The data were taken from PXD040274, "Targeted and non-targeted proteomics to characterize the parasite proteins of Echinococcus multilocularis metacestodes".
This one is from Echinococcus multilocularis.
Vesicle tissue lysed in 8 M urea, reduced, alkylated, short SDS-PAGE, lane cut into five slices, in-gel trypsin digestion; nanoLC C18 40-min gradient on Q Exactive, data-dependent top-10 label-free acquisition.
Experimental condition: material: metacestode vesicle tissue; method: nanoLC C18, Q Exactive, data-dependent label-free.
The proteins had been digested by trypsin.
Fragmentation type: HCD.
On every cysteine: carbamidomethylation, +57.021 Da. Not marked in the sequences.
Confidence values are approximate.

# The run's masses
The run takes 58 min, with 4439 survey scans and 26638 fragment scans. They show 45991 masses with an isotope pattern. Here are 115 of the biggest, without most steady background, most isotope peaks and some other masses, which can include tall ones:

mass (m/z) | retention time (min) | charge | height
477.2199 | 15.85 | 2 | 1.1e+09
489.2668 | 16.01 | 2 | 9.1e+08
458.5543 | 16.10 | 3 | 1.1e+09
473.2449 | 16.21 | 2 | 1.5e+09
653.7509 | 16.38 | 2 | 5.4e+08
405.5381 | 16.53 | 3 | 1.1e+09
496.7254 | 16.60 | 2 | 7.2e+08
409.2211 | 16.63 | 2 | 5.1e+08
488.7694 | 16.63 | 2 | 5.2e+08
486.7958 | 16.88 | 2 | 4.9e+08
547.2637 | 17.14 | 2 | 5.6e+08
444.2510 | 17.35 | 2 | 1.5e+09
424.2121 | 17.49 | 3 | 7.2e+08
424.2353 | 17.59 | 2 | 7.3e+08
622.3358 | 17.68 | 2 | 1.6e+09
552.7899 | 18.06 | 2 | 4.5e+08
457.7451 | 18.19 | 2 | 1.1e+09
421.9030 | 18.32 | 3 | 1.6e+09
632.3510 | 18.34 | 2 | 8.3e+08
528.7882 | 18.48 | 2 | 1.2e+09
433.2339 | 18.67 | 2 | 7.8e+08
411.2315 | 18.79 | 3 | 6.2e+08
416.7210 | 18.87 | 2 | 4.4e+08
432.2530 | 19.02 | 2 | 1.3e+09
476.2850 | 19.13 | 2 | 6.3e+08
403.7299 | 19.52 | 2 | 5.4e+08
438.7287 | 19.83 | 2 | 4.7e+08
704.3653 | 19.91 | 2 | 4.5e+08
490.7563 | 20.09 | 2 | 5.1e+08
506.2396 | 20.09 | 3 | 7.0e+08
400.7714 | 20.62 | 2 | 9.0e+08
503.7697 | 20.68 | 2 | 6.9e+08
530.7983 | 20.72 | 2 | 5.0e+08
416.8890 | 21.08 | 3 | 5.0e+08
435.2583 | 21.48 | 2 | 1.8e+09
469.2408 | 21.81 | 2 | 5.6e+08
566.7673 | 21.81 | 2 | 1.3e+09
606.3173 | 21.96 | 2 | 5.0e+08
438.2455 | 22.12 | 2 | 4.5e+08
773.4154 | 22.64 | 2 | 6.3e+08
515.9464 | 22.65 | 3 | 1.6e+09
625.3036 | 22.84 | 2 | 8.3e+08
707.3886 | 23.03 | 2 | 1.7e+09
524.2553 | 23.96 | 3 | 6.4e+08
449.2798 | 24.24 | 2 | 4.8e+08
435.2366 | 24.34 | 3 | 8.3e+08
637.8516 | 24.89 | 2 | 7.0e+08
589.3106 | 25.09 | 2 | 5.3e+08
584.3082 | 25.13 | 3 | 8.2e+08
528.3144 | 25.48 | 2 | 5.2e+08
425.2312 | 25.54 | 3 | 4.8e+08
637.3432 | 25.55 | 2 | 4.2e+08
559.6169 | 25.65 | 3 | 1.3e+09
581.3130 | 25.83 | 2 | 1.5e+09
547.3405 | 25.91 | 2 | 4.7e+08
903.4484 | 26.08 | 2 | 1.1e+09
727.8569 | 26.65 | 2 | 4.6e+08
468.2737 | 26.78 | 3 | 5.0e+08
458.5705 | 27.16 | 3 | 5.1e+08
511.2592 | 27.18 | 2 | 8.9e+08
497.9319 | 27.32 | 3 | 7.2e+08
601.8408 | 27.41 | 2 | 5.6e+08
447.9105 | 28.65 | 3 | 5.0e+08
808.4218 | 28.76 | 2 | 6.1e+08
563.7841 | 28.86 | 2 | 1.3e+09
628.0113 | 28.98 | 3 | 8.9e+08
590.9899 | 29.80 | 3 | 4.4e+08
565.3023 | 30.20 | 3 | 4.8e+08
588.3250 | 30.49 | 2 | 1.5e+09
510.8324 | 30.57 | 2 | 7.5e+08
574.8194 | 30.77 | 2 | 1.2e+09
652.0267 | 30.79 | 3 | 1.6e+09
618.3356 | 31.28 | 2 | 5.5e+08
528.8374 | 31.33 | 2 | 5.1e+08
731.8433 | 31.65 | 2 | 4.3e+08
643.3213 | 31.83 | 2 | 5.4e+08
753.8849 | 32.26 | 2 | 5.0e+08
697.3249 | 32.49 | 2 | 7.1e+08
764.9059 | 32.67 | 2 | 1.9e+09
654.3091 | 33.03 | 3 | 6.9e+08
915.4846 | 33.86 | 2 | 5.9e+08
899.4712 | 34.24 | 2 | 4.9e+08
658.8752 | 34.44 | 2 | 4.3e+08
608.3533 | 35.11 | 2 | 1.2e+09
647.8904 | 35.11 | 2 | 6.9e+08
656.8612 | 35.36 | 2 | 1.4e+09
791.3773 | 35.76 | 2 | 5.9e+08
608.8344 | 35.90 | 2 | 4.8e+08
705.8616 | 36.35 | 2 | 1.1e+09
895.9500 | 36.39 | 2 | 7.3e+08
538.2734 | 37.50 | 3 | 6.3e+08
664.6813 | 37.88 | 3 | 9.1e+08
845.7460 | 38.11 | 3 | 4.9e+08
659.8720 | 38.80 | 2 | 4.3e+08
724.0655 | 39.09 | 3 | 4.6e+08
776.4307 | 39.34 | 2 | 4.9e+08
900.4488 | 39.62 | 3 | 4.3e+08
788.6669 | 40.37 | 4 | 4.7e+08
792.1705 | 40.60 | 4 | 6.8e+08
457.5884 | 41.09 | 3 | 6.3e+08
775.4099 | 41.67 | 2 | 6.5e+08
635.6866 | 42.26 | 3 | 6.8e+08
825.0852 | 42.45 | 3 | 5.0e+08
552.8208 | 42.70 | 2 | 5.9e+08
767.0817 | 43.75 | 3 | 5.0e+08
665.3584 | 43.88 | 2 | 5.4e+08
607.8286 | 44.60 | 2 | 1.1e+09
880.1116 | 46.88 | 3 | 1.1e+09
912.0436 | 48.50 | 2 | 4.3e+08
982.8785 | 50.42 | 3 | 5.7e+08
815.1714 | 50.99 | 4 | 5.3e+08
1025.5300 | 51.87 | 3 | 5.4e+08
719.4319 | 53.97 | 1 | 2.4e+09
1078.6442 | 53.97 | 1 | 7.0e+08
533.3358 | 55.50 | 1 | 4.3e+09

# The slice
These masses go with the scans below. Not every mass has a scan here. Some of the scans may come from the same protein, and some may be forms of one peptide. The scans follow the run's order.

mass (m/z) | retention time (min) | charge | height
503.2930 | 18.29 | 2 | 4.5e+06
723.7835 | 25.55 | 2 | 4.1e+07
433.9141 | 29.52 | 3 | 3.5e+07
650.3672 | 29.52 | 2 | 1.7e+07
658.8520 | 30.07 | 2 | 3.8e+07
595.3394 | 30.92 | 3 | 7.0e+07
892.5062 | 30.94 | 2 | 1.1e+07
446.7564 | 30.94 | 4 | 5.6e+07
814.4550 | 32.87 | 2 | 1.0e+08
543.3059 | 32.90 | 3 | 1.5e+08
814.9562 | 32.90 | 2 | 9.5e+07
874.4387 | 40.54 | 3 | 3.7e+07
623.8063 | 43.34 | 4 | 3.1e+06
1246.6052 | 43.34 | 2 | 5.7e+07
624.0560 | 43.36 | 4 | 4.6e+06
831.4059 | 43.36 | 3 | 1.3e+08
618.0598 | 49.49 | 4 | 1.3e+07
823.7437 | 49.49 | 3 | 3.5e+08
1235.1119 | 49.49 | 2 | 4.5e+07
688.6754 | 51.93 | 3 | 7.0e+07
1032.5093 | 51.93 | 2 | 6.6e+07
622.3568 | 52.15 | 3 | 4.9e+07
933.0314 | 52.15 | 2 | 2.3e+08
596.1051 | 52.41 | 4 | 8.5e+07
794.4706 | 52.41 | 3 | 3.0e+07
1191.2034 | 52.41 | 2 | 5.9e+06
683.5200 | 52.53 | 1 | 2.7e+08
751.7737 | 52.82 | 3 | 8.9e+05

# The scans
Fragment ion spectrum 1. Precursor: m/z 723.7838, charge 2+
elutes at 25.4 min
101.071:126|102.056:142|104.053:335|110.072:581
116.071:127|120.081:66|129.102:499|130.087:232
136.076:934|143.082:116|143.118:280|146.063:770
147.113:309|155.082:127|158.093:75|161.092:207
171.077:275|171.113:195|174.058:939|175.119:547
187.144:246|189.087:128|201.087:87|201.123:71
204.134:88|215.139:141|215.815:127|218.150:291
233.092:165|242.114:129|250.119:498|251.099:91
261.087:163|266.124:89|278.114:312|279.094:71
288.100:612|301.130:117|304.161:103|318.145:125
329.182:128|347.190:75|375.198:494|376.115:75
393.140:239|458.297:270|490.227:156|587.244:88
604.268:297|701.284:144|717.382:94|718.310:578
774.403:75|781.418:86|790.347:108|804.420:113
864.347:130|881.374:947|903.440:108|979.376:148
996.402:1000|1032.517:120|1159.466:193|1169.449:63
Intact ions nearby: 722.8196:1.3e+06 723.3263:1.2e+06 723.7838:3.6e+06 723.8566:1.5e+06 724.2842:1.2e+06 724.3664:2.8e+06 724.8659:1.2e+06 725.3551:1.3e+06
Annotated peaks: 996.402 -> y(8); 881.374 -> y(7); 174.058 -> b(1); 136.076 -> Imm-Y; 146.063 -> a(1); 288.100 -> b(2); 718.310 -> y(6); 175.119 -> y(1); 250.119 -> NY-CO internal; 375.198 -> y(3); 104.053 -> Imm-M; 278.114 -> NY internal; 604.268 -> y(5); 393.140 -> NYD internal; 1159.466 -> y(9); 490.227 -> y(4); 979.376 -> y(8)-NH3; 701.284 -> y(6)-NH3; 102.056 -> Imm-E; 864.347 -> y(7)-NH3; 304.161 -> y(2); 587.244 -> y(5)-NH3; 201.087 -> AE internal; 158.093 -> y(1)-NH3
Best hit: [Acetyl]-MNYDYNNDAER
ID confidence: firm
Not ruled out: nothing close

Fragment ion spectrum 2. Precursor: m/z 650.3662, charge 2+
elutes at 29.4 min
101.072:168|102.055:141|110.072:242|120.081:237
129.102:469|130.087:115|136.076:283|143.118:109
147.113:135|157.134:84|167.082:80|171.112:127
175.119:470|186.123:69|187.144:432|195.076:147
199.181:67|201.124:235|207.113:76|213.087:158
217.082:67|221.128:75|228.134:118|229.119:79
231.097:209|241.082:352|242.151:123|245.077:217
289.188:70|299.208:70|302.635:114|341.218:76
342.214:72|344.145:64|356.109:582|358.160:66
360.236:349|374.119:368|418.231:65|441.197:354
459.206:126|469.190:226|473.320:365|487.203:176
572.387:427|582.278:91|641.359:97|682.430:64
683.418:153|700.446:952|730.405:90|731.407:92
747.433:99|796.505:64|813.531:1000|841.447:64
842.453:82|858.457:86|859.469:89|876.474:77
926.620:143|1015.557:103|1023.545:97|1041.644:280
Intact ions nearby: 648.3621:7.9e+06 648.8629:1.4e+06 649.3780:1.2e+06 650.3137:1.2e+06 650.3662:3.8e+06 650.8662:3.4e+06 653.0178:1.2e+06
Annotated peaks: 813.531 -> y(7); 700.446 -> y(6); 356.109 -> b(3)-H2O; 175.119 -> y(1); 572.387 -> y(5); 374.119 -> b(3); 473.320 -> y(4); 241.082 -> b(2)-H2O; 360.236 -> y(3); 1041.644 -> y(9); 201.124 -> DI-CO internal; 469.190 -> b(4)-H2O; 245.077 -> ED internal; 231.097 -> a(2); 487.203 -> b(4); 101.072 -> Imm-Q; 683.418 -> y(6)-NH3; 926.620 -> y(8); 102.055 -> a(1); 459.206 -> a(4); 242.151 -> IQ internal; 228.134 -> QV internal; 641.359 -> p-H2O++; 582.278 -> b(5)-H2O; 229.119 -> DI internal; 342.214 -> y(6)-NH3++; 299.208 -> IGK internal; 186.123 -> GK internal; 217.082 -> ED-CO internal; 358.160 -> EDI internal; 796.505 -> y(7)-NH3
Best hit: EEDIIQVIGKR
ID confidence: firm
Not ruled out: nothing close
Probable second peptide in the scan: IGLGVQAQIEAAK, 2+, precursor 649.37. Ions: 147.113 -> y(1); 171.112 -> b(2); 289.188 -> y(3); 341.218 -> b(4); 418.231 -> y(4); 730.405 -> y(7)

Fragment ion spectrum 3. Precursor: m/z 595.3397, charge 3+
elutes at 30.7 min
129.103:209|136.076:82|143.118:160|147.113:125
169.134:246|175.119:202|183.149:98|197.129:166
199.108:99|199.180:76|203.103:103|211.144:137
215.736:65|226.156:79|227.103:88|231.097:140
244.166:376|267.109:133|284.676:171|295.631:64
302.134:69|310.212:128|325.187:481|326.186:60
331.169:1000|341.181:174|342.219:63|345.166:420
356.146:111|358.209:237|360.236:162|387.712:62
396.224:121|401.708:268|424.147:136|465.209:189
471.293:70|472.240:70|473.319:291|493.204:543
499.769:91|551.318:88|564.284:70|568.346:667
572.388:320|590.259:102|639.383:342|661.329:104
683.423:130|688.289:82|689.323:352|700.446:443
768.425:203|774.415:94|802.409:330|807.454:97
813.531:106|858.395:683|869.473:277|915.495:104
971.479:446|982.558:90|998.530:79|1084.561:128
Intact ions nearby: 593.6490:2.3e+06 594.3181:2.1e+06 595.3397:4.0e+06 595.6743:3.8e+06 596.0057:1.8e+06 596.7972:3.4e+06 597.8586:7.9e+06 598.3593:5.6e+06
Compared with scan 2, the neutral mass is about 484.28 Da heavier. The peaks in common include scan 2's y(1), y(3), y(4), y(5), y(6) and y(7). Moved by the same mass: that scan's b(3) to 858.395 (b(8) here), b(4) to 971.479 (b(9) here).
Annotated peaks: 858.395 -> b(8); 971.479 -> b(9); 700.446 -> y(6); 572.388 -> y(5); 473.319 -> y(4); 175.119 -> y(1); 360.236 -> y(3); 143.118 -> a(2); 683.423 -> y(6)-NH3; 1084.561 -> b(10); 813.531 -> y(7); 807.454 -> y(14)++
Best hit: GLGTREEDIIQVIGKR
ID confidence: firm
Not ruled out: nothing close

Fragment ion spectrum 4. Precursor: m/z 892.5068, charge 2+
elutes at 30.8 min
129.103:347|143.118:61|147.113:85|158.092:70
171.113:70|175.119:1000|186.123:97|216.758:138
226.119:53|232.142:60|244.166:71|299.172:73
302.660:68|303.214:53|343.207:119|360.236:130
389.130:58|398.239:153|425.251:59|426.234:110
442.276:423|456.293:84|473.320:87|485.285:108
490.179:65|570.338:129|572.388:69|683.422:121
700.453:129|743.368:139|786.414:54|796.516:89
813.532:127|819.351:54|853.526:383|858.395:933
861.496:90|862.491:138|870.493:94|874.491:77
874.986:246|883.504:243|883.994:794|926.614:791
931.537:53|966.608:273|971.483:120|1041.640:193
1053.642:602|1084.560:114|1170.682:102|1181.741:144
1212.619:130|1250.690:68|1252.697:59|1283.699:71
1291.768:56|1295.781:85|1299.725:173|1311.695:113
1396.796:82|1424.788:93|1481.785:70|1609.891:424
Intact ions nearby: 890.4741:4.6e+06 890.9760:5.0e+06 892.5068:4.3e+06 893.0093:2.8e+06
Same neutral mass as scan 3, at another charge and at about the same time. Shared peaks include scan 3's b(9), b(10), y(1), y(3), y(4), y(5), y(6) and y(7).
Annotated peaks: 175.119 -> y(1); 858.395 -> b(8); 883.994 -> p-NH3++; 926.614 -> y(8); 1609.891 -> b(15); 883.504 -> p-H2O++; 1041.640 -> y(9); 1299.725 -> y(11); 398.239 -> QVIG internal; 743.368 -> b(7); 360.236 -> y(3); 1212.619 -> b(11); 700.453 -> y(6); 813.532 -> y(7); 683.422 -> y(6)-NH3; 971.483 -> b(9); 343.207 -> y(3)-NH3; 1084.560 -> b(10); 1311.695 -> b(12); 485.285 -> b(5); 1170.682 -> y(10); 186.123 -> GK internal; 1424.788 -> b(13); 473.320 -> y(4); 456.293 -> y(4)-NH3; 1283.699 -> a(12); 171.113 -> b(2); 158.092 -> y(1)-NH3; 1481.785 -> b(14); 572.388 -> y(5); 143.118 -> a(2); 303.214 -> y(2)
Best hit: GLGTREEDIIQVIGKR
ID confidence: firm
Not ruled out: nothing close

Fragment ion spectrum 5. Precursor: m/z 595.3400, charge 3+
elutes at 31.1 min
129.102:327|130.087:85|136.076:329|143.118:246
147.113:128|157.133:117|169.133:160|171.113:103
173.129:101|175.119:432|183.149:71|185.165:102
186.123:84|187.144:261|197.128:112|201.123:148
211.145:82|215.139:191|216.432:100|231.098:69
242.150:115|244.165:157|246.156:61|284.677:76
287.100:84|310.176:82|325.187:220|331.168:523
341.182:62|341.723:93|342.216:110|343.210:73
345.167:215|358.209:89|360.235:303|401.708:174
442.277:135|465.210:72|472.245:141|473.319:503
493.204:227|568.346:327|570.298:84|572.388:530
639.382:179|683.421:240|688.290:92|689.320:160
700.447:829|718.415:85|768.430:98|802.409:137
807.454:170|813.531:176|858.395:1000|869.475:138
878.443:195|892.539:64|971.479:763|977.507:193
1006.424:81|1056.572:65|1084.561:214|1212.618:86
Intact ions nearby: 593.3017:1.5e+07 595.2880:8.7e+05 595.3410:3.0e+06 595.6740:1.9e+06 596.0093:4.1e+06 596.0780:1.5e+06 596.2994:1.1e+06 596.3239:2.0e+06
The same neutral mass as scan 4, at another charge and at about the same time. The peaks in common include that scan's b(10), b(11), y(1), y(3), y(4), y(5), y(6) and y(7).
Annotated peaks: 858.395 -> b(8); 700.447 -> y(6); 971.479 -> b(9); 572.388 -> y(5); 473.319 -> y(4); 175.119 -> y(1); 360.235 -> y(3); 143.118 -> a(2); 683.421 -> y(6)-NH3; 1084.561 -> b(10); 813.531 -> y(7); 807.454 -> y(14)++; 242.150 -> IQ internal; 342.216 -> y(6)-NH3++; 171.113 -> b(2); 1212.618 -> b(11); 186.123 -> GK internal; 343.210 -> y(3)-NH3; 1056.572 -> a(10)
Best hit: GLGTREEDIIQVIGKR
ID confidence: firm
Not ruled out: nothing close

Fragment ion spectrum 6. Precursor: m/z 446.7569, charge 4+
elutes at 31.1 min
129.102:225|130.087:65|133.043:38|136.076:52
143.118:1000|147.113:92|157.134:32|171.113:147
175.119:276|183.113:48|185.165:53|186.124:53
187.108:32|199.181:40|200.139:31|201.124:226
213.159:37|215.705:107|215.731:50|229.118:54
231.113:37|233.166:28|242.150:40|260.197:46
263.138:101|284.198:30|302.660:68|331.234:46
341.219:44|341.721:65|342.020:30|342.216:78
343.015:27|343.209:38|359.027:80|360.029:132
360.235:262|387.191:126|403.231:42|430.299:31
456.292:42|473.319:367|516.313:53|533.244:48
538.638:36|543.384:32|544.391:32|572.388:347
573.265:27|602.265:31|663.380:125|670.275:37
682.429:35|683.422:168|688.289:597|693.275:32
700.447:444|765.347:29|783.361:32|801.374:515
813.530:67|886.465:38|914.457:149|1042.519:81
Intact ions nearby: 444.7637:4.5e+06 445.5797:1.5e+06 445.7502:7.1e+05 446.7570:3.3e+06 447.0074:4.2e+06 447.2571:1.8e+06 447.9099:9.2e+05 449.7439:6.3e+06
The same neutral mass as scan 5, at another charge and at about the same time. Shared peaks include scan 5's b(2), y(1), y(3), y(4), y(5), y(6) and y(7).
Annotated peaks: 143.118 -> a(2); 700.447 -> y(6); 473.319 -> y(4); 572.388 -> y(5); 175.119 -> y(1); 360.235 -> y(3); 201.124 -> DI-CO internal; 683.422 -> y(6)-NH3; 171.113 -> b(2); 342.216 -> y(6)-NH3++; 813.530 -> y(7); 229.118 -> DI internal; 185.165 -> VI-CO internal; 186.124 -> GK internal; 341.219 -> IQV internal; 456.292 -> y(4)-NH3; 242.150 -> IQ internal; 343.209 -> y(3)-NH3; 213.159 -> VI internal; 538.638 -> y(14)+++; 200.139 -> a(3)
Best hit: GLGTREEDIIQVIGKR
ID confidence: good
Not ruled out: nothing close
Probable second peptide in the scan: NRDFCVIVALK, 3+, precursor 445.58. Ions: 147.113 -> y(1); 260.197 -> y(2); 331.234 -> y(3); 430.299 -> y(4); 533.244 -> b(4); 543.384 -> y(5); 693.275 -> b(5)

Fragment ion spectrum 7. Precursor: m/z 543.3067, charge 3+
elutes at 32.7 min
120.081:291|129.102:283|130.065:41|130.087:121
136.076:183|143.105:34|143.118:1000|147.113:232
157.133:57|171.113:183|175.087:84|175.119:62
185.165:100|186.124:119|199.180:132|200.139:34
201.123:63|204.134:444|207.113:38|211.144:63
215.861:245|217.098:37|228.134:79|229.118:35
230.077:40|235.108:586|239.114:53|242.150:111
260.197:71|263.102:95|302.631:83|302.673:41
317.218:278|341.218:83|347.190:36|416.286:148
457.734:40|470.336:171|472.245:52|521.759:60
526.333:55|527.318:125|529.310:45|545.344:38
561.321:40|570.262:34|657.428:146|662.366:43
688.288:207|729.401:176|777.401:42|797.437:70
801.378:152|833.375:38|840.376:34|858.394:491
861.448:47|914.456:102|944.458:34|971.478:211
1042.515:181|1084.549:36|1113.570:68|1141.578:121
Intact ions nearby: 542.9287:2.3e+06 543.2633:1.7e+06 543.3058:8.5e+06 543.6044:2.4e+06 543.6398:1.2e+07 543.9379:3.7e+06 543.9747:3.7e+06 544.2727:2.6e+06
Against scan 3, the neutral mass is about 156.10 Da lighter. Recurring here: that scan's b(8) and b(9). Moved by the same mass, divided by the ion's charge: that scan's y(3) to 204.134 (y(2) here), y(4) to 317.218 (y(3) here), y(5) to 416.286 (y(4) here), y(7) to 657.428 (y(6) here), y(14)++ to 729.401 (y(13)++ here).
Annotated peaks: 143.118 -> a(2); 858.394 -> b(8); 204.134 -> y(2); 129.102 -> y(1)-H2O; 317.218 -> y(3); 147.113 -> y(1); 971.478 -> b(9); 171.113 -> b(2); 729.401 -> y(13)++; 416.286 -> y(4); 657.428 -> y(6); 527.318 -> y(5)-NH3; 130.087 -> y(1)-NH3; 186.124 -> y(2)-H2O; 242.150 -> IQ internal; 341.218 -> IQV internal; 228.134 -> b(3); 201.123 -> DI-CO internal; 229.118 -> DI internal; 200.139 -> a(3); 840.376 -> b(8)-H2O
Best hit: GLGTREEDIIQVIGK
ID confidence: firm
Not ruled out: nothing close

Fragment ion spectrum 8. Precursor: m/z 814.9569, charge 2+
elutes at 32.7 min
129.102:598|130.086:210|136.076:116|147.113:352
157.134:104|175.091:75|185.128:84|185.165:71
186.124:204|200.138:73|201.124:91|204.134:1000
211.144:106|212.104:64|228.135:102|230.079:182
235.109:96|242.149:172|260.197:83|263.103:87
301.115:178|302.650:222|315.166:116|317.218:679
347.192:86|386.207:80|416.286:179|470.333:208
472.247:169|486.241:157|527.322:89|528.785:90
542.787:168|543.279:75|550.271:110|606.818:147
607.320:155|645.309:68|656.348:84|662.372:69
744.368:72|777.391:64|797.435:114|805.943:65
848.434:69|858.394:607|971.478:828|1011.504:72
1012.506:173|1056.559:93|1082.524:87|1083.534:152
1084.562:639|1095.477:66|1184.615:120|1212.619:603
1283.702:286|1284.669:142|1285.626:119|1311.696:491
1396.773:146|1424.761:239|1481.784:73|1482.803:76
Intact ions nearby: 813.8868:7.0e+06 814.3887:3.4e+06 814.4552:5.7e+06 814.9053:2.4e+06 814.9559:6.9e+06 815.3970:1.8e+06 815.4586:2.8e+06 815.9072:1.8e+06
Annotated peaks: 204.134 -> y(2); 971.478 -> b(9); 317.218 -> y(3); 1084.562 -> b(10); 858.394 -> b(8); 1212.619 -> b(11); 129.102 -> y(1)-H2O; 1311.696 -> b(12); 147.113 -> y(1); 1283.702 -> a(12); 1424.761 -> b(13); 130.086 -> y(1)-NH3; 186.124 -> y(2)-H2O; 416.286 -> y(4); 242.149 -> IQ internal; 542.787 -> b(10)++; 486.241 -> b(9)++; 607.320 -> b(11)++ iso1; 606.818 -> b(11)++; 1396.773 -> a(13); 228.135 -> b(3); 527.322 -> y(5)-NH3; 656.348 -> b(12)++; 200.138 -> a(3); 1481.784 -> b(14); 805.943 -> p-NH3++
Best hit: GLGTREEDIIQVIGK picked at isotope +1
ID confidence: firm
Not ruled out: nothing close

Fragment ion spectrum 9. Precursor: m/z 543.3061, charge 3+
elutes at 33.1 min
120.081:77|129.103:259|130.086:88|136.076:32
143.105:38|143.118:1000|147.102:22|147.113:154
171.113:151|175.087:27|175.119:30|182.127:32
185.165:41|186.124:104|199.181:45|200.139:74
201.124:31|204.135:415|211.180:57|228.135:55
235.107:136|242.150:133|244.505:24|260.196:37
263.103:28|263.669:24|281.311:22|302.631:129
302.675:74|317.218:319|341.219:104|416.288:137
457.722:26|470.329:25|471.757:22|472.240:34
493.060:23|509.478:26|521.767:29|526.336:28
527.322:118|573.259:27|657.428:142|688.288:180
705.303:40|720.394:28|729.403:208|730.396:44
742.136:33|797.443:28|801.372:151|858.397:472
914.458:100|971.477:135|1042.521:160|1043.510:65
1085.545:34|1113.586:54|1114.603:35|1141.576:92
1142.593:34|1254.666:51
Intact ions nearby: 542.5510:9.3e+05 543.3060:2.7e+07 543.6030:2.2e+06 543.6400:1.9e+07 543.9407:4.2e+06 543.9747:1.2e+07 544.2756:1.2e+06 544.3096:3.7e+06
Same precursor as scan 7 and at about the same time. Recurring here: that scan's b(8), b(9), y(1), y(2), y(3), y(4), y(6) and y(13)++.
Annotated peaks: 143.118 -> a(2); 858.397 -> b(8); 204.135 -> y(2); 317.218 -> y(3); 129.103 -> y(1)-H2O; 729.403 -> y(13)++; 147.113 -> y(1); 171.113 -> b(2); 657.428 -> y(6); 416.288 -> y(4); 971.477 -> b(9); 242.150 -> IQ internal; 527.322 -> y(5)-NH3; 186.124 -> y(2)-H2O; 341.219 -> IQV internal; 130.086 -> y(1)-NH3; 200.139 -> a(3); 228.135 -> b(3); 720.394 -> y(13)-H2O++
Best hit: GLGTREEDIIQVIGK
ID confidence: firm
Not ruled out: nothing close

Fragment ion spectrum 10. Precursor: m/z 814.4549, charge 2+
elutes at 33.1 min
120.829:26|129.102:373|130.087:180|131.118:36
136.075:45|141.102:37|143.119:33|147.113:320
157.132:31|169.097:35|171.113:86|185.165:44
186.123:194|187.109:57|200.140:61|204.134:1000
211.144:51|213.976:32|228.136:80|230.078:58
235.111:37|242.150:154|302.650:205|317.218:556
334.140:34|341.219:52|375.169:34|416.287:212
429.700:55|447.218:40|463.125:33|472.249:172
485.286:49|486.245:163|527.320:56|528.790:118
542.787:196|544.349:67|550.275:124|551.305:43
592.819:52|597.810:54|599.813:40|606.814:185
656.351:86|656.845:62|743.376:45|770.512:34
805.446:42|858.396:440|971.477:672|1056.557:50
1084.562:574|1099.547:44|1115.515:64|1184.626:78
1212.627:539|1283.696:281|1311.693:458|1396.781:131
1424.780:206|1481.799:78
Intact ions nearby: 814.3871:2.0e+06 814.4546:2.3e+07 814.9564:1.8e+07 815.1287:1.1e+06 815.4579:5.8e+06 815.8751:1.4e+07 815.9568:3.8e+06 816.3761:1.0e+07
Same neutral mass as scan 9, in a different charge state and at about the same time. Shared peaks include scan 9's b(2), b(3), b(8), b(9), y(1), y(2), y(3) and y(4).
Annotated peaks: 204.134 -> y(2); 971.477 -> b(9); 1084.562 -> b(10); 317.218 -> y(3); 1212.627 -> b(11); 1311.693 -> b(12); 858.396 -> b(8); 129.102 -> y(1)-H2O; 147.113 -> y(1); 1283.696 -> a(12); 416.287 -> y(4); 1424.780 -> b(13); 542.787 -> b(10)++; 186.123 -> y(2)-H2O; 606.814 -> b(11)++; 130.087 -> y(1)-NH3; 486.245 -> b(9)++; 242.150 -> IQ internal; 1396.781 -> a(13); 171.113 -> b(2); 656.351 -> b(12)++; 228.136 -> b(3); 1481.799 -> b(14); 1184.626 -> a(11); 544.349 -> y(5); 200.140 -> a(3); 187.109 -> y(2)-NH3; 527.320 -> y(5)-NH3; 429.700 -> b(8)++; 597.810 -> b(11)-H2O++; 341.219 -> IQV internal; 485.286 -> b(5); 743.376 -> b(7); 805.446 -> p-H2O++; 770.512 -> y(7); 143.119 -> a(2)
Best hit: GLGTREEDIIQVIGK
ID confidence: firm
Not ruled out: nothing close

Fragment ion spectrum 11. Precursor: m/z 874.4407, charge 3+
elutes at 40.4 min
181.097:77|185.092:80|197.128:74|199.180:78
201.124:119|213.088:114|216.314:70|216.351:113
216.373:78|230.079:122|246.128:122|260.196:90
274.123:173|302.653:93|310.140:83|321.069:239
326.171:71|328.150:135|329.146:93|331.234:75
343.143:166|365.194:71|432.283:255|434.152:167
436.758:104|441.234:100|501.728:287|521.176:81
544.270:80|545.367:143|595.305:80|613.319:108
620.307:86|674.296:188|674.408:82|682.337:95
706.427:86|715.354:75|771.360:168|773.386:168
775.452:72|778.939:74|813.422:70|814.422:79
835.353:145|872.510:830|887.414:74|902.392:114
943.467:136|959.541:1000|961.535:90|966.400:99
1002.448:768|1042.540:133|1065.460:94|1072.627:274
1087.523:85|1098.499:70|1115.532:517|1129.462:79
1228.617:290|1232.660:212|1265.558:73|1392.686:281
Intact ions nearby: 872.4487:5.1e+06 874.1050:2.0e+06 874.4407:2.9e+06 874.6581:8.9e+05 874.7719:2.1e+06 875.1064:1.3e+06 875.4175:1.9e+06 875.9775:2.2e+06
Annotated peaks: 959.541 -> y(9); 872.510 -> y(8); 1002.448 -> b(11); 1115.532 -> b(12); 1228.617 -> b(13); 501.728 -> b(11)++; 1392.686 -> y(12); 1072.627 -> y(10); 432.283 -> y(4); 321.069 -> CC internal; 1232.660 -> y(11); 274.123 -> IC internal; 773.386 -> b(9); 434.152 -> ICC internal; 545.367 -> y(5); 328.150 -> PTE internal; 230.079 -> ND internal; 246.128 -> IC-CO internal; 201.124 -> LS internal; 613.319 -> PTEITA internal; 436.758 -> y(8)++; 441.234 -> PTEI internal; 329.146 -> b(8)-NH3++; 260.196 -> y(2); 310.140 -> PTE-H2O internal; 674.408 -> y(6); 185.092 -> SP internal; 331.234 -> y(3); 887.414 -> b(10); 775.452 -> y(7); 1098.499 -> b(12)-NH3
Best hit: KTGSAGGDVNDIICCLSPTEITALK picked at isotope +1
ID confidence: firm
Not ruled out: nothing close

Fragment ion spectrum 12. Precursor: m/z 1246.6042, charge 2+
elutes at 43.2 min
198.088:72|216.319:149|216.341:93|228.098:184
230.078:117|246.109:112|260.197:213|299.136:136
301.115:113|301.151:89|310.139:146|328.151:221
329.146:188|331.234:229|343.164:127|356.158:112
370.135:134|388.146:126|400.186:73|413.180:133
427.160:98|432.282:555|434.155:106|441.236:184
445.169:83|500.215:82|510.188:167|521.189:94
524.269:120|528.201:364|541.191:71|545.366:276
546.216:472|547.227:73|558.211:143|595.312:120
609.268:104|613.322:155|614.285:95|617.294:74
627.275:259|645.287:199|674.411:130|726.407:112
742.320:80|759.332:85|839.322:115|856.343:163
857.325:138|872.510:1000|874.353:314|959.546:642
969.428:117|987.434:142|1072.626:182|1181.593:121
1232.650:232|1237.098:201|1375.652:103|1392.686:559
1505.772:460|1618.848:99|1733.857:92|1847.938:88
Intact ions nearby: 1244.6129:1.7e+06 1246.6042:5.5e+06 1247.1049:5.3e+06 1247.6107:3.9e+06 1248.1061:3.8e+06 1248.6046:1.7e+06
Annotated peaks: 872.510 -> y(8); 959.546 -> y(9); 1392.686 -> y(12); 432.282 -> y(4); 546.216 -> b(7); 1505.772 -> y(13); 528.201 -> b(7)-H2O; 874.353 -> b(10); 545.366 -> y(5); 627.275 -> b(8)-H2O; 1232.650 -> y(11); 331.234 -> y(3); 328.151 -> PTE internal; 260.197 -> y(2); 645.287 -> b(8); 329.146 -> DVN internal; 228.098 -> b(3)-H2O; 441.236 -> PTEI internal; 1072.626 -> y(10); 856.343 -> b(10)-H2O; 613.322 -> PTEITA internal; 310.139 -> PTE-H2O internal; 987.434 -> b(11); 857.325 -> b(10)-NH3; 299.136 -> b(4)-H2O; 413.180 -> b(6)-H2O; 674.411 -> y(6); 343.164 -> NDI internal; 230.078 -> ND internal; 969.428 -> b(11)-H2O; 301.115 -> AGGD internal; 246.109 -> b(3); 356.158 -> b(5)-H2O; 434.155 -> ICC internal; 1375.652 -> y(12)-NH3; 1618.848 -> y(14); 521.189 -> CCLS internal; 1847.938 -> y(16); 759.332 -> b(9); 617.294 -> a(8)
Best hit: TGSAGGDVNDIICCLSPTEITALK
ID confidence: firm
Not ruled out: nothing close

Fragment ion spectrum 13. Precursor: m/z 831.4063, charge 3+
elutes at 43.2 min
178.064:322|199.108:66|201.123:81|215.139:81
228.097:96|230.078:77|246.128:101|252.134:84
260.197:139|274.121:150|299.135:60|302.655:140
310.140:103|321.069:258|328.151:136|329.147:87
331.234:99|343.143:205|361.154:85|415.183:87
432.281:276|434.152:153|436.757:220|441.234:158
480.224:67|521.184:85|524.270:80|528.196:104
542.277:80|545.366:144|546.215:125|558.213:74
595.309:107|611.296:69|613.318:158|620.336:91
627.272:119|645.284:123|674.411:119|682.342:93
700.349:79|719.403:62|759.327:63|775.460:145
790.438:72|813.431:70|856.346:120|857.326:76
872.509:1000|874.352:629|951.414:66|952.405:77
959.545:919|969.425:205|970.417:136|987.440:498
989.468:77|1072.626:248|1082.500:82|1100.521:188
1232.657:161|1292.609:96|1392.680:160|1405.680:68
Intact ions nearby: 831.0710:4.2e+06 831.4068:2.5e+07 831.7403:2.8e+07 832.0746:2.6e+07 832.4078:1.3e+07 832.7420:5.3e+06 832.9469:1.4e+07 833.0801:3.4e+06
The same neutral mass as scan 12, at another charge and at about the same time. The peaks in common include that scan's y(4), y(5), y(6), y(8), y(9), y(10), y(11) and y(12).
Annotated peaks: 872.509 -> y(8); 959.545 -> y(9); 874.352 -> b(10); 987.440 -> b(11); 432.281 -> y(4); 321.069 -> CC internal; 1072.626 -> y(10); 436.757 -> y(8)++; 343.143 -> CLS-H2O internal; 969.425 -> b(11)-H2O; 1100.521 -> b(12); 1232.657 -> y(11); 1392.680 -> y(12); 613.318 -> PTEITA internal; 441.234 -> PTEI internal; 434.152 -> ICC internal; 274.121 -> IC internal; 775.460 -> y(7); 545.366 -> y(5); 260.197 -> y(2); 328.151 -> PTE internal; 970.417 -> b(11)-NH3; 546.215 -> b(7); 645.284 -> b(8); 856.346 -> b(10)-H2O; 627.272 -> b(8)-H2O; 674.411 -> y(6); 310.140 -> PTE-H2O internal; 246.128 -> IC-CO internal; 331.234 -> y(3); 228.097 -> b(3)-H2O; 329.147 -> DVN internal; 415.183 -> SPTE internal; 361.154 -> CLS internal; 521.184 -> CCLS internal; 1082.500 -> b(12)-H2O; 215.139 -> IT internal; 201.123 -> LS internal; 230.078 -> ND internal; 857.326 -> b(10)-NH3; 199.108 -> PT internal; 759.327 -> b(9); 299.135 -> b(4)-H2O
Best hit: TGSAGGDVNDIICCLSPTEITALK
ID confidence: firm
Not ruled out: nothing close

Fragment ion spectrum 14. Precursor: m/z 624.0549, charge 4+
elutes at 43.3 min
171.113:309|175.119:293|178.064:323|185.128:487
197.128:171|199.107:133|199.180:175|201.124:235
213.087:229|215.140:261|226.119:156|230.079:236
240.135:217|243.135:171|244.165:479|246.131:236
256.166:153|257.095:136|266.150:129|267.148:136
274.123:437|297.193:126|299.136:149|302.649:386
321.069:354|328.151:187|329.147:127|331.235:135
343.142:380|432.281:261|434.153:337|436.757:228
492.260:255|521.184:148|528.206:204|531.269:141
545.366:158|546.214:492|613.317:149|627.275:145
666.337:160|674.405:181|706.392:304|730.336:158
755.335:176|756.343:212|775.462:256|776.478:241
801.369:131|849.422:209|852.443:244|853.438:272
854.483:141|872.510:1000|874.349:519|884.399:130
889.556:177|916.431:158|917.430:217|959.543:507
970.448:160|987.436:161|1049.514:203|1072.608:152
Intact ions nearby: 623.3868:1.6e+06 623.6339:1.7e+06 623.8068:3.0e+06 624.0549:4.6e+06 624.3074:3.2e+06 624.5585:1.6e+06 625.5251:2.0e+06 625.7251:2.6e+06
Annotated peaks: 872.510 -> y(8); 874.349 -> b(10); 959.543 -> y(9); 546.214 -> b(7); 434.153 -> ICC internal; 432.281 -> y(4); 775.462 -> y(7); 230.079 -> GGD internal; 436.757 -> y(8)++; 528.206 -> b(7)-H2O; 328.151 -> PTE internal; 674.405 -> y(6); 987.436 -> b(11); 545.366 -> y(5); 1072.608 -> y(10); 613.317 -> PTEITA internal; 299.136 -> b(4)-H2O; 521.184 -> CCLS internal; 627.275 -> b(8)-H2O; 854.483 -> y(8)-H2O; 331.235 -> y(3); 329.147 -> DVN internal
Best hit: TGSAGGDVNDIICCLSPTEITALK picked at isotope +1
ID confidence: good
Not ruled out: nothing close

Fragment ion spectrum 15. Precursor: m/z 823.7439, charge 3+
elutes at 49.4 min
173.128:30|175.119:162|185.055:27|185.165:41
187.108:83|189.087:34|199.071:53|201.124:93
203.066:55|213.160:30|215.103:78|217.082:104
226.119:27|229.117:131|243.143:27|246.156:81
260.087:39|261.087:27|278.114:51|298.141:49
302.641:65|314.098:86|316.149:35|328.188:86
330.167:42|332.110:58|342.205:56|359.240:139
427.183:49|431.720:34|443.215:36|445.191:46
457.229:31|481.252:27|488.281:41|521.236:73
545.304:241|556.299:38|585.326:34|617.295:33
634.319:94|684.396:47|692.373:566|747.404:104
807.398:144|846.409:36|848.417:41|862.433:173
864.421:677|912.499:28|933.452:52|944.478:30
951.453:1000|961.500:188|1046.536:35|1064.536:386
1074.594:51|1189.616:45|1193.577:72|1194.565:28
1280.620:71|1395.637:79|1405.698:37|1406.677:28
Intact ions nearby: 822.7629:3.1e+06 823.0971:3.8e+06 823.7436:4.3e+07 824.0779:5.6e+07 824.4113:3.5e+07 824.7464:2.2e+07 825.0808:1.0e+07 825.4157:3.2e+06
Annotated peaks: 951.453 -> y(9); 864.421 -> y(8); 692.373 -> y(6); 1064.536 -> y(10); 545.304 -> y(5); 961.500 -> b(8); 862.433 -> b(7); 175.119 -> y(1); 807.398 -> y(7); 359.240 -> y(3); 229.117 -> DL internal; 217.082 -> SE internal; 747.404 -> b(6); 634.319 -> b(5); 201.124 -> LS internal; 314.098 -> DSE-H2O internal; 328.188 -> LDV internal; 187.108 -> DV-CO internal; 246.156 -> y(2); 1395.637 -> y(13); 215.103 -> DV internal; 521.236 -> b(4); 1193.577 -> y(11); 1280.620 -> y(12); 332.110 -> DSE internal; 342.205 -> DLL internal; 203.066 -> DS internal; 199.071 -> SE-H2O internal; 933.452 -> y(9)-H2O; 278.114 -> b(2); 298.141 -> LDS-H2O internal; 445.191 -> LDSE internal; 1189.616 -> b(10); 330.167 -> SEL internal; 185.165 -> VL-CO internal; 488.281 -> y(4); 260.087 -> SGD internal; 846.409 -> y(8)-H2O; 443.215 -> DVLD internal; 1046.536 -> y(10)-H2O; 316.149 -> LDS internal; 431.720 -> b(7)++; 189.087 -> SE-CO internal; 617.295 -> b(5)-NH3; 457.229 -> DLLD internal; 173.128 -> LS-CO internal; 944.478 -> b(8)-NH3; 213.160 -> VL internal; 185.055 -> DS-H2O internal; 261.087 -> b(2)-NH3; 481.252 -> b(8)++
Best hit: YNKDLLDVLDSELSGDFGELAR
ID confidence: firm
Not ruled out: nothing close

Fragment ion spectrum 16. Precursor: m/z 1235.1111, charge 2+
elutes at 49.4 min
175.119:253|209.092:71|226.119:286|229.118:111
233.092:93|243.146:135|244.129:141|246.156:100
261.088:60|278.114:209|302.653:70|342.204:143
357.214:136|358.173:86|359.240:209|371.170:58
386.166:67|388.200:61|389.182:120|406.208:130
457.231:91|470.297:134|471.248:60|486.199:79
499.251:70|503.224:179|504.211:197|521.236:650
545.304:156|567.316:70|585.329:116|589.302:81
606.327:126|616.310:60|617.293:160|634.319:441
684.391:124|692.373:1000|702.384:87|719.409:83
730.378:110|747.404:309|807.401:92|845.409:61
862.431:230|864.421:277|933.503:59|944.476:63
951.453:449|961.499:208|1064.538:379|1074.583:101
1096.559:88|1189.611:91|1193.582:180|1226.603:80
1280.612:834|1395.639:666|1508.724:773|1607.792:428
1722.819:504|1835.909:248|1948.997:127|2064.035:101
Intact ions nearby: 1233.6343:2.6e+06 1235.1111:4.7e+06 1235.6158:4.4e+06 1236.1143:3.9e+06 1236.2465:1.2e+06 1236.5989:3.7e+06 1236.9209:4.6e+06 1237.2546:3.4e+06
Same neutral mass as scan 15, at another charge and at about the same time. Shared peaks include that scan's y(6), y(7), y(8), y(9), y(10), y(11), y(12) and y(13).
Annotated peaks: 692.373 -> y(6); 1280.612 -> y(12); 1508.724 -> y(14); 1395.639 -> y(13); 521.236 -> b(4); 1722.819 -> y(16); 951.453 -> y(9); 634.319 -> b(5); 1607.792 -> y(15); 1064.538 -> y(10); 747.404 -> b(6); 864.421 -> y(8); 175.119 -> y(1); 1835.909 -> y(17); 862.431 -> b(7); 278.114 -> b(2); 359.240 -> y(3); 961.499 -> b(8); 504.211 -> b(4)-NH3; 1193.582 -> y(11); 503.224 -> b(4)-H2O; 617.293 -> b(5)-NH3; 545.304 -> y(5); 342.204 -> DLL internal; 244.129 -> KD internal; 357.214 -> KDL internal; 243.146 -> NK internal; 470.297 -> KDLL internal; 406.208 -> b(3); 1948.997 -> y(18); 606.327 -> a(5); 389.182 -> b(3)-NH3; 229.118 -> DL internal; 730.378 -> b(6)-NH3; 1074.583 -> b(9); 246.156 -> y(2); 807.401 -> y(7); 457.231 -> DLLD internal; 1189.611 -> b(10); 1096.559 -> y(20)++; 358.173 -> NKD internal; 719.409 -> a(6); 1226.603 -> p-NH3++; 944.476 -> b(8)-NH3; 388.200 -> b(3)-H2O; 845.409 -> b(7)-NH3; 616.310 -> b(5)-H2O; 261.088 -> b(2)-NH3; 933.503 -> a(8)
Best hit: YNKDLLDVLDSELSGDFGELAR
ID confidence: firm
Not ruled out: nothing close

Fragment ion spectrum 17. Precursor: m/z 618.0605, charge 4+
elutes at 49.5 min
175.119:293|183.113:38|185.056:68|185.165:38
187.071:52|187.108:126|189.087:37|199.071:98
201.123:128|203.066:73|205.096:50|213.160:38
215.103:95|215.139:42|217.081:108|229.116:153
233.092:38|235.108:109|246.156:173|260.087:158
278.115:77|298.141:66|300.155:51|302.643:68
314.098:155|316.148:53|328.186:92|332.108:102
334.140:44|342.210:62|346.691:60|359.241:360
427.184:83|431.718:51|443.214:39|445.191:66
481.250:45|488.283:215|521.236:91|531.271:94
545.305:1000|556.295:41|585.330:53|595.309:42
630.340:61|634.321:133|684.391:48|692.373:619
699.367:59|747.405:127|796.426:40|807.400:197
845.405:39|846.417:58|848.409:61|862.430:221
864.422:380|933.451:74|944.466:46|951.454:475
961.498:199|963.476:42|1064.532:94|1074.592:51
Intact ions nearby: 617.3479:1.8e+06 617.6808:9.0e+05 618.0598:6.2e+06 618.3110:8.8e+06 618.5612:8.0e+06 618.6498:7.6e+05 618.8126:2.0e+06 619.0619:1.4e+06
Same neutral mass as scan 15, at another charge and at about the same time. Recurring here: scan 15's y(3), y(4), y(5), y(6), y(7), y(8), y(9) and y(10).
Annotated peaks: 545.305 -> y(5); 692.373 -> y(6); 951.454 -> y(9); 864.422 -> y(8); 359.241 -> y(3); 175.119 -> y(1); 862.430 -> b(7); 488.283 -> y(4); 961.498 -> b(8); 807.400 -> y(7); 246.156 -> y(2); 260.087 -> SGD internal; 314.098 -> DSE-H2O internal; 229.116 -> DL internal; 634.321 -> b(5); 201.123 -> LS internal; 747.405 -> b(6); 187.108 -> DV-CO internal; 217.081 -> SE internal; 332.108 -> DSE internal; 199.071 -> SE-H2O internal; 215.103 -> DV internal; 1064.532 -> y(10); 328.186 -> LDV internal; 521.236 -> b(4); 278.115 -> b(2); 933.451 -> y(9)-H2O; 203.066 -> DS internal; 185.056 -> DS-H2O internal; 298.141 -> LDS-H2O internal; 445.191 -> LDSE internal; 342.210 -> y(3)-NH3; 346.691 -> y(6)++; 846.417 -> y(8)-H2O; 316.148 -> LDS internal; 187.071 -> GE internal; 431.718 -> b(7)++; 1074.592 -> b(9); 300.155 -> GEL internal; 205.096 -> FG internal; 944.466 -> b(8)-NH3; 481.250 -> b(8)++; 334.140 -> FGE internal; 595.309 -> b(10)++; 845.405 -> b(7)-NH3; 443.214 -> DVLD internal; 185.165 -> VL-CO internal; 213.160 -> VL internal; 183.113 -> LS-H2O internal; 189.087 -> SE-CO internal
Best hit: YNKDLLDVLDSELSGDFGELAR
ID confidence: firm
Not ruled out: nothing close

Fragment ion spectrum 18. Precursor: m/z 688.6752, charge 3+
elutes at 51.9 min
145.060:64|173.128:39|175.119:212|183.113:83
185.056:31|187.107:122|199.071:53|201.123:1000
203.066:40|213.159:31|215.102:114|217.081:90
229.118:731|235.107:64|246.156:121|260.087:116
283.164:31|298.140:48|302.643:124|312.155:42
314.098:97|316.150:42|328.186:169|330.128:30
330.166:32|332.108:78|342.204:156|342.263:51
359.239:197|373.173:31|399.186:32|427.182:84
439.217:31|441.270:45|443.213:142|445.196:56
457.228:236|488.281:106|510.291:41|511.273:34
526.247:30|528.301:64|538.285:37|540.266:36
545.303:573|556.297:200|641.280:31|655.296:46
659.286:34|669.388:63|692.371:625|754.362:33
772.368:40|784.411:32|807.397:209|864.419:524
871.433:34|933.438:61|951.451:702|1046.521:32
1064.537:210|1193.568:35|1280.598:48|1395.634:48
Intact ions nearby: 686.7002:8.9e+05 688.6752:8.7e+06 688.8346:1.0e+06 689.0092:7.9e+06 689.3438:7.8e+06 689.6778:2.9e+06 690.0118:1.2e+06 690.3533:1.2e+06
Against scan 16, the neutral mass is about 405.20 Da lighter. Shared peaks include scan 16's y(6), y(7), y(8), y(9), y(10), y(11), y(12) and y(13). Shifted by that mass: scan 16's b(5) to 229.118 (b(2) here), b(6) to 342.204 (b(3) here), b(7) to 457.228 (b(4) here), b(8) to 556.297 (b(5) here), b(10) to 784.411 (b(7) here).
Annotated peaks: 201.123 -> a(2); 229.118 -> b(2); 951.451 -> y(9); 692.371 -> y(6); 545.303 -> y(5); 864.419 -> y(8); 457.228 -> b(4); 175.119 -> y(1); 1064.537 -> y(10); 807.397 -> y(7); 556.297 -> b(5); 359.239 -> y(3); 328.186 -> LDV internal; 342.204 -> b(3); 443.213 -> DVLD internal; 187.107 -> DV-CO internal; 246.156 -> y(2); 260.087 -> SGD internal; 215.102 -> DV internal; 488.281 -> y(4); 314.098 -> DSE-H2O internal; 217.081 -> SE internal; 332.108 -> DSE internal; 145.060 -> SG internal; 528.301 -> a(5); 933.438 -> y(9)-H2O; 199.071 -> SE-H2O internal; 1395.634 -> y(13); 1280.598 -> y(12); 298.140 -> LDS-H2O internal; 441.270 -> LLDV internal; 312.155 -> SEL-H2O internal; 316.150 -> LDS internal; 203.066 -> DS internal; 538.285 -> b(5)-H2O; 1193.568 -> y(11); 871.433 -> b(8); 330.166 -> SEL internal; 784.411 -> b(7); 1046.521 -> y(10)-H2O; 185.056 -> DS-H2O internal; 213.159 -> VL internal; 373.173 -> LSGD internal; 439.217 -> b(4)-H2O
Best hit: DLLDVLDSELSGDFGELAR
ID confidence: firm
Not ruled out: nothing close

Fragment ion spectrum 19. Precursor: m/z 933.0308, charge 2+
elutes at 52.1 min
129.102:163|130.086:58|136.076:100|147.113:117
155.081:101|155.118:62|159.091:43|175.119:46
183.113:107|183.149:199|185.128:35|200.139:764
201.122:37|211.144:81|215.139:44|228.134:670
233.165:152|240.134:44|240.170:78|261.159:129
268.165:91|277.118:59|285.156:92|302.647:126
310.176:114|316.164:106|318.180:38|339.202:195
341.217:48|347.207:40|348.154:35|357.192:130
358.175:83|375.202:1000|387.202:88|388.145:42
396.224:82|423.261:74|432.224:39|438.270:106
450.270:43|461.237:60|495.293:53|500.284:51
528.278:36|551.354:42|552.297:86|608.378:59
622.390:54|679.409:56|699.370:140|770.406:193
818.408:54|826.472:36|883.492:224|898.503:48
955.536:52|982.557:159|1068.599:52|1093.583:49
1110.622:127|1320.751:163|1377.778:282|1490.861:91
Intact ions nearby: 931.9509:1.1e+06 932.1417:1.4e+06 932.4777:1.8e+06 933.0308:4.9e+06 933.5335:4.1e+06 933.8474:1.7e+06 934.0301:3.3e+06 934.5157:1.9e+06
Annotated peaks: 375.202 -> b(3); 200.139 -> a(2); 228.134 -> b(2); 1377.778 -> y(12); 883.492 -> b(8); 183.149 -> PI-CO internal; 339.202 -> PIQ internal; 770.406 -> y(6); 129.102 -> y(1)-H2O; 1320.751 -> y(11); 233.165 -> LF-CO internal; 699.370 -> y(5); 357.192 -> b(3)-H2O; 261.159 -> LF internal; 1110.622 -> y(9); 147.113 -> y(1); 310.176 -> y(2); 438.270 -> PIQV internal; 155.081 -> GP internal; 136.076 -> Imm-Y; 268.165 -> LGP internal; 1490.861 -> y(13); 552.297 -> y(4); 358.175 -> b(3)-NH3; 396.224 -> GPIQ internal; 211.144 -> PI internal; 423.261 -> y(3); 461.237 -> LAFE internal; 277.118 -> FE internal; 130.086 -> y(1)-NH3; 622.390 -> PIQVLA internal; 1093.583 -> y(9)-NH3; 341.217 -> IQV internal; 551.354 -> PIQVL internal; 347.207 -> a(3); 318.180 -> FLG internal; 528.278 -> b(5)-NH3; 185.128 -> LA internal; 348.154 -> AFE internal
Best hit: NLFLGPIQVLAFELYK
ID confidence: firm
Not ruled out: nothing close

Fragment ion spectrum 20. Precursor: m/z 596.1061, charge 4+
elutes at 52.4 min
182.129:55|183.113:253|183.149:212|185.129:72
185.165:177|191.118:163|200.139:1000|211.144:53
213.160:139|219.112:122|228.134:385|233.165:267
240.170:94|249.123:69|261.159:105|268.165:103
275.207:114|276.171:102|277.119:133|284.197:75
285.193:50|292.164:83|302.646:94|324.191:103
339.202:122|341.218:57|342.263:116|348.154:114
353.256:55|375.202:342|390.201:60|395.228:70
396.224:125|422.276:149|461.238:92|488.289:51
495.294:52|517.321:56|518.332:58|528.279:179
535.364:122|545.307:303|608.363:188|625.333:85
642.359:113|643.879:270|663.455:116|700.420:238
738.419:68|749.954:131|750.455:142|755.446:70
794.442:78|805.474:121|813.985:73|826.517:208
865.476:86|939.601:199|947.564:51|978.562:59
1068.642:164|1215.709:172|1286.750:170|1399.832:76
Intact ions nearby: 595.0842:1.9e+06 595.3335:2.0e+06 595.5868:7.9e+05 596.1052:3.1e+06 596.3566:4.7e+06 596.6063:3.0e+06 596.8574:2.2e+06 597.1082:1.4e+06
Against scan 19, the neutral mass is about 516.35 Da heavier. The peaks in common include that scan's b(2) and b(3). Shifted by that mass: that scan's y(1) to 663.455 (y(5) here), y(2) to 826.517 (y(6) here), y(3) to 939.601 (y(7) here), y(4) to 1068.642 (y(8) here), y(5) to 1215.709 (y(9) here).
Annotated peaks: 200.139 -> a(2); 228.134 -> b(2); 375.202 -> b(3); 545.307 -> b(5); 643.879 -> y(10)++; 233.165 -> LF-CO internal; 700.420 -> y(11)++; 183.149 -> PI-CO internal; 826.517 -> y(6); 939.601 -> y(7); 608.363 -> y(9)++; 528.279 -> b(5)-NH3; 185.165 -> VL-CO internal; 1215.709 -> y(9); 1286.750 -> y(10); 1068.642 -> y(8); 191.118 -> AF-CO internal; 422.276 -> y(3); 750.455 -> y(12)++ iso1; 213.160 -> VL internal; 277.119 -> FE internal; 749.954 -> y(12)++; 396.224 -> GPIQ internal; 339.202 -> PIQ internal; 535.364 -> y(4); 219.112 -> AF internal; 805.474 -> y(13)-NH3++; 663.455 -> y(5); 348.154 -> AFE internal; 275.207 -> y(2); 642.359 -> b(6); 261.159 -> LF internal; 268.165 -> LGP internal; 276.171 -> FK internal; 461.238 -> LAFE internal; 625.333 -> b(6)-NH3; 292.164 -> YK internal; 1399.832 -> y(11); 284.197 -> VLA internal; 813.985 -> y(13)++; 185.129 -> LA internal; 755.446 -> b(7); 249.123 -> FE-CO internal; 738.419 -> b(7)-NH3; 390.201 -> FEL internal; 518.332 -> y(4)-NH3; 341.218 -> IQV internal; 211.144 -> PI internal; 947.564 -> y(16)++; 488.289 -> b(4)
Best hit: NLFLGPIQVLAFELYKIFKK
ID confidence: firm
Not ruled out: nothing close

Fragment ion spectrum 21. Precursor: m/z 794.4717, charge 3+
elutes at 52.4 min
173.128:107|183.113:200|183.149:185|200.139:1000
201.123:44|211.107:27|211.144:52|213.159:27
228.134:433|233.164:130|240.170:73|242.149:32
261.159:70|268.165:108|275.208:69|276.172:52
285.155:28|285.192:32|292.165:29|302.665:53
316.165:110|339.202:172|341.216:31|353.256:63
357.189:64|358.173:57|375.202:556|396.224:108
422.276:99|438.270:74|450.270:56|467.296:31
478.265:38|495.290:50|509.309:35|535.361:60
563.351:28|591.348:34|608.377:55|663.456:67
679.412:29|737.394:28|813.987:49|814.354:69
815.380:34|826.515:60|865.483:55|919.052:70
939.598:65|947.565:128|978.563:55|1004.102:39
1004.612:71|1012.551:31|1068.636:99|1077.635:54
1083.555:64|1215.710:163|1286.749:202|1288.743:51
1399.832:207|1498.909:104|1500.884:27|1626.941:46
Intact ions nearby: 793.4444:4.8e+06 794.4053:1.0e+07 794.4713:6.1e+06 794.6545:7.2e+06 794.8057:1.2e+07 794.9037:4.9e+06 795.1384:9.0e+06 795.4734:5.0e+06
Same neutral mass as scan 20, in a different charge state and at about the same time. Shared peaks include that scan's y(6), y(7), y(8), y(9), y(10), y(11), y(13)++ and y(16)++.
Annotated peaks: 200.139 -> a(2); 375.202 -> b(3); 228.134 -> b(2); 1399.832 -> y(11); 1286.749 -> y(10); 183.149 -> PI-CO internal; 339.202 -> PIQ internal; 1215.710 -> y(9); 233.164 -> LF-CO internal; 947.565 -> y(16)++; 396.224 -> GPIQ internal; 268.165 -> LGP internal; 1498.909 -> y(12); 422.276 -> y(3); 1068.636 -> y(8); 438.270 -> PIQV internal; 1004.612 -> y(17)++ iso1; 919.052 -> y(15)++; 261.159 -> LF internal; 275.208 -> y(2); 663.456 -> y(5); 939.598 -> y(7); 357.189 -> b(3)-H2O; 826.515 -> y(6); 535.361 -> y(4); 358.173 -> b(3)-NH3; 865.483 -> b(8)-H2O; 1077.635 -> y(18)++; 276.172 -> FK internal; 211.144 -> PI internal; 813.987 -> y(13)++; 1626.941 -> y(13); 1004.102 -> y(17)++; 242.149 -> IQ internal; 341.216 -> IQV internal; 292.165 -> YK internal; 213.159 -> VL internal; 211.107 -> b(2)-NH3
Best hit: NLFLGPIQVLAFELYKIFKK
ID confidence: firm
Not ruled out: nothing close

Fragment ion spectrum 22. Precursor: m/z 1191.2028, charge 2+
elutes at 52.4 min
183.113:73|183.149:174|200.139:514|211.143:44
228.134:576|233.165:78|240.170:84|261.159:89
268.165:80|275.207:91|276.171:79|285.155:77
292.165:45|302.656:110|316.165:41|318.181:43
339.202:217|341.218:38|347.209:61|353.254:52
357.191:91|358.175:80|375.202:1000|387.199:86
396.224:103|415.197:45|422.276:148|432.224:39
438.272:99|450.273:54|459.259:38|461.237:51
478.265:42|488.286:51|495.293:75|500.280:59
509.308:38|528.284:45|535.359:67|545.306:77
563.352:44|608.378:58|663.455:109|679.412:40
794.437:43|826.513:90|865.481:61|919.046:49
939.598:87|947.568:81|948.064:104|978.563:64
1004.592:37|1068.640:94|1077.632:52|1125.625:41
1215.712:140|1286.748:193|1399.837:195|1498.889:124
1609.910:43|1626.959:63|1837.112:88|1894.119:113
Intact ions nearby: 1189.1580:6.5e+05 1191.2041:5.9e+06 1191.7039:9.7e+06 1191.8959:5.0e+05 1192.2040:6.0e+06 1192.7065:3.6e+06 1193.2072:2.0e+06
The same neutral mass as scan 21, in a different charge state and at about the same time. Shared peaks include that scan's y(9), y(10), y(11), y(12), y(13), y(15)++, y(16)++ and y(18)++.
Annotated peaks: 375.202 -> b(3); 228.134 -> b(2); 200.139 -> a(2); 339.202 -> PIQ internal; 1399.837 -> y(11); 1286.748 -> y(10); 183.149 -> PI-CO internal; 422.276 -> y(3); 1215.712 -> y(9); 1498.889 -> y(12); 1894.119 -> y(16); 663.455 -> y(5); 948.064 -> y(16)++ iso1; 396.224 -> GPIQ internal; 438.272 -> PIQV internal; 1068.640 -> y(8); 357.191 -> b(3)-H2O; 275.207 -> y(2); 826.513 -> y(6); 261.159 -> LF internal; 1837.112 -> y(15); 939.598 -> y(7); 947.568 -> y(16)++; 268.165 -> LGP internal; 358.175 -> b(3)-NH3; 276.171 -> FK internal; 233.165 -> LF-CO internal; 545.306 -> b(5); 535.359 -> y(4); 1626.959 -> y(13); 347.209 -> a(3); 1077.632 -> y(18)++; 488.286 -> b(4); 461.237 -> LAFE internal; 919.046 -> y(15)++; 528.284 -> b(5)-NH3; 292.165 -> YK internal; 211.143 -> PI internal; 318.181 -> FLG internal; 341.218 -> IQV internal
Best hit: NLFLGPIQVLAFELYKIFKK
ID confidence: firm
Not ruled out: nothing close

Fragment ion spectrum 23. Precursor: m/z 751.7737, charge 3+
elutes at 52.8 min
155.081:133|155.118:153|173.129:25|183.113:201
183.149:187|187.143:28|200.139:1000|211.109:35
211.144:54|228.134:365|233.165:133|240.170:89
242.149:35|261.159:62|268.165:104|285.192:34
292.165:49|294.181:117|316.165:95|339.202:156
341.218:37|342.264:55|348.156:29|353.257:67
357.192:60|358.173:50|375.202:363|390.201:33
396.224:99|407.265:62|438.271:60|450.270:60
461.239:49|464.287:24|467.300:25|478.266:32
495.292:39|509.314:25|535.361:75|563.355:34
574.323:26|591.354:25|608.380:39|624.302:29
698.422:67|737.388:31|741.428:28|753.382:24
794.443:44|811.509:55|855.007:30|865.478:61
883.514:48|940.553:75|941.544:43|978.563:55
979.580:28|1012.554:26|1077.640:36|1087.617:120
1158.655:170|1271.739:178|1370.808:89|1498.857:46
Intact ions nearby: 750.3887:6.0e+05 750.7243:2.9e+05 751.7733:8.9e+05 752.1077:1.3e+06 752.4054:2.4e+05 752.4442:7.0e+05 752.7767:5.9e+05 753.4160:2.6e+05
Compared with scan 22, this peptide measures about 128.09 Da lighter. Shared peaks include that scan's b(2) and b(3). Moved by the same mass: scan 22's y(3) to 294.181 (y(2) here), y(4) to 407.265 (y(3) here), y(5) to 535.361 (y(4) here), y(6) to 698.422 (y(5) here), y(7) to 811.509 (y(6) here).
Annotated peaks: 200.139 -> a(2); 228.134 -> b(2); 375.202 -> b(3); 183.149 -> PI-CO internal; 1271.739 -> y(10); 1158.655 -> y(9); 339.202 -> PIQ internal; 155.081 -> GP internal; 233.165 -> LF-CO internal; 1087.617 -> y(8); 294.181 -> y(2); 268.165 -> LGP internal; 396.224 -> GPIQ internal; 1370.808 -> y(11); 940.553 -> y(7); 535.361 -> y(4); 698.422 -> y(5); 261.159 -> LF internal; 407.265 -> y(3); 438.271 -> PIQV internal; 357.192 -> b(3)-H2O; 811.509 -> y(6); 211.144 -> PI internal; 358.173 -> b(3)-NH3; 461.239 -> LAFE internal; 292.165 -> YK internal; 1498.857 -> y(12); 341.218 -> IQV internal; 1077.640 -> b(10)-H2O; 242.149 -> IQ internal; 211.109 -> b(2)-NH3; 390.201 -> FEL internal; 855.007 -> y(14)++; 348.156 -> AFE internal; 741.428 -> y(12)-NH3++
Best hit: NLFLGPIQVLAFELYKIFK
ID confidence: firm
Not ruled out: nothing close

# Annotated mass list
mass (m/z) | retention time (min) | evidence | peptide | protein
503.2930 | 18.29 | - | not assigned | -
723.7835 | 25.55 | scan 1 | [Acetyl]-MNYDYNNDAER | Annexin (A0A087VX61)
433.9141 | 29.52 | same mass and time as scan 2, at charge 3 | EEDIIQVIGKR | Annexin (A0A087VX61)
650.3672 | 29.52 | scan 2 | EEDIIQVIGKR | Annexin (A0A087VX61)
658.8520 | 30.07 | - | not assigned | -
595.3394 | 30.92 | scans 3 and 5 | GLGTREEDIIQVIGKR | Annexin (A0A087VX61)
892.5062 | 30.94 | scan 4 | GLGTREEDIIQVIGKR | Annexin (A0A087VX61)
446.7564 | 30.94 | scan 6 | GLGTREEDIIQVIGKR | Annexin (A0A087VX61)
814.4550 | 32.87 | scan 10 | GLGTREEDIIQVIGK | Annexin (A0A087VX61)
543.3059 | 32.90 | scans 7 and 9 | GLGTREEDIIQVIGK | Annexin (A0A087VX61)
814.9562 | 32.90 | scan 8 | GLGTREEDIIQVIGK picked at isotope +1 | Annexin (A0A087VX61)
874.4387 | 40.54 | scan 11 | KTGSAGGDVNDIICCLSPTEITALK picked at isotope +1 | Annexin (A0A087VX61)
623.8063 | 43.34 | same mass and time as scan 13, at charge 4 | TGSAGGDVNDIICCLSPTEITALK | Annexin (A0A087VX61)
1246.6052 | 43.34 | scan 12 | TGSAGGDVNDIICCLSPTEITALK | Annexin (A0A087VX61)
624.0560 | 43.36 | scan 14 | TGSAGGDVNDIICCLSPTEITALK picked at isotope +1 | Annexin (A0A087VX61)
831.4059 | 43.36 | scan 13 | TGSAGGDVNDIICCLSPTEITALK | Annexin (A0A087VX61)
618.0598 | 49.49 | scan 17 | YNKDLLDVLDSELSGDFGELAR | Annexin (A0A087VX61)
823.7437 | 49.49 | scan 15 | YNKDLLDVLDSELSGDFGELAR | Annexin (A0A087VX61)
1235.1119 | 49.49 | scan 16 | YNKDLLDVLDSELSGDFGELAR | Annexin (A0A087VX61)
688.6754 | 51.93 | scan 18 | DLLDVLDSELSGDFGELAR | Annexin (A0A087VX61)
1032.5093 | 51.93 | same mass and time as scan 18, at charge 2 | DLLDVLDSELSGDFGELAR | Annexin (A0A087VX61)
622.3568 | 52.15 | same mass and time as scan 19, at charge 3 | NLFLGPIQVLAFELYK | Annexin (A0A087VX61)
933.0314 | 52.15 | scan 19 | NLFLGPIQVLAFELYK | Annexin (A0A087VX61)
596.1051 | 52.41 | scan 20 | NLFLGPIQVLAFELYKIFKK | Annexin (A0A087VX61)
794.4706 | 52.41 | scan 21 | NLFLGPIQVLAFELYKIFKK | Annexin (A0A087VX61)
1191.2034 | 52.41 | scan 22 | NLFLGPIQVLAFELYKIFKK | Annexin (A0A087VX61)
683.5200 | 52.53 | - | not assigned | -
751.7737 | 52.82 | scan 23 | NLFLGPIQVLAFELYKIFK | Annexin (A0A087VX61)

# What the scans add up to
- Scans 1, 2, 3, 4, 5, 6, 7, 8, 9, 10, 11, 12, 13, 14, 15, 16, 17, 18, 19, 20, 21, 22 and 23: 11 peptides of Annexin (EmuJ_000041300, A0A087VX61). These scans cover residues 1-11, 18-33 and 49-114 of its 331 residues.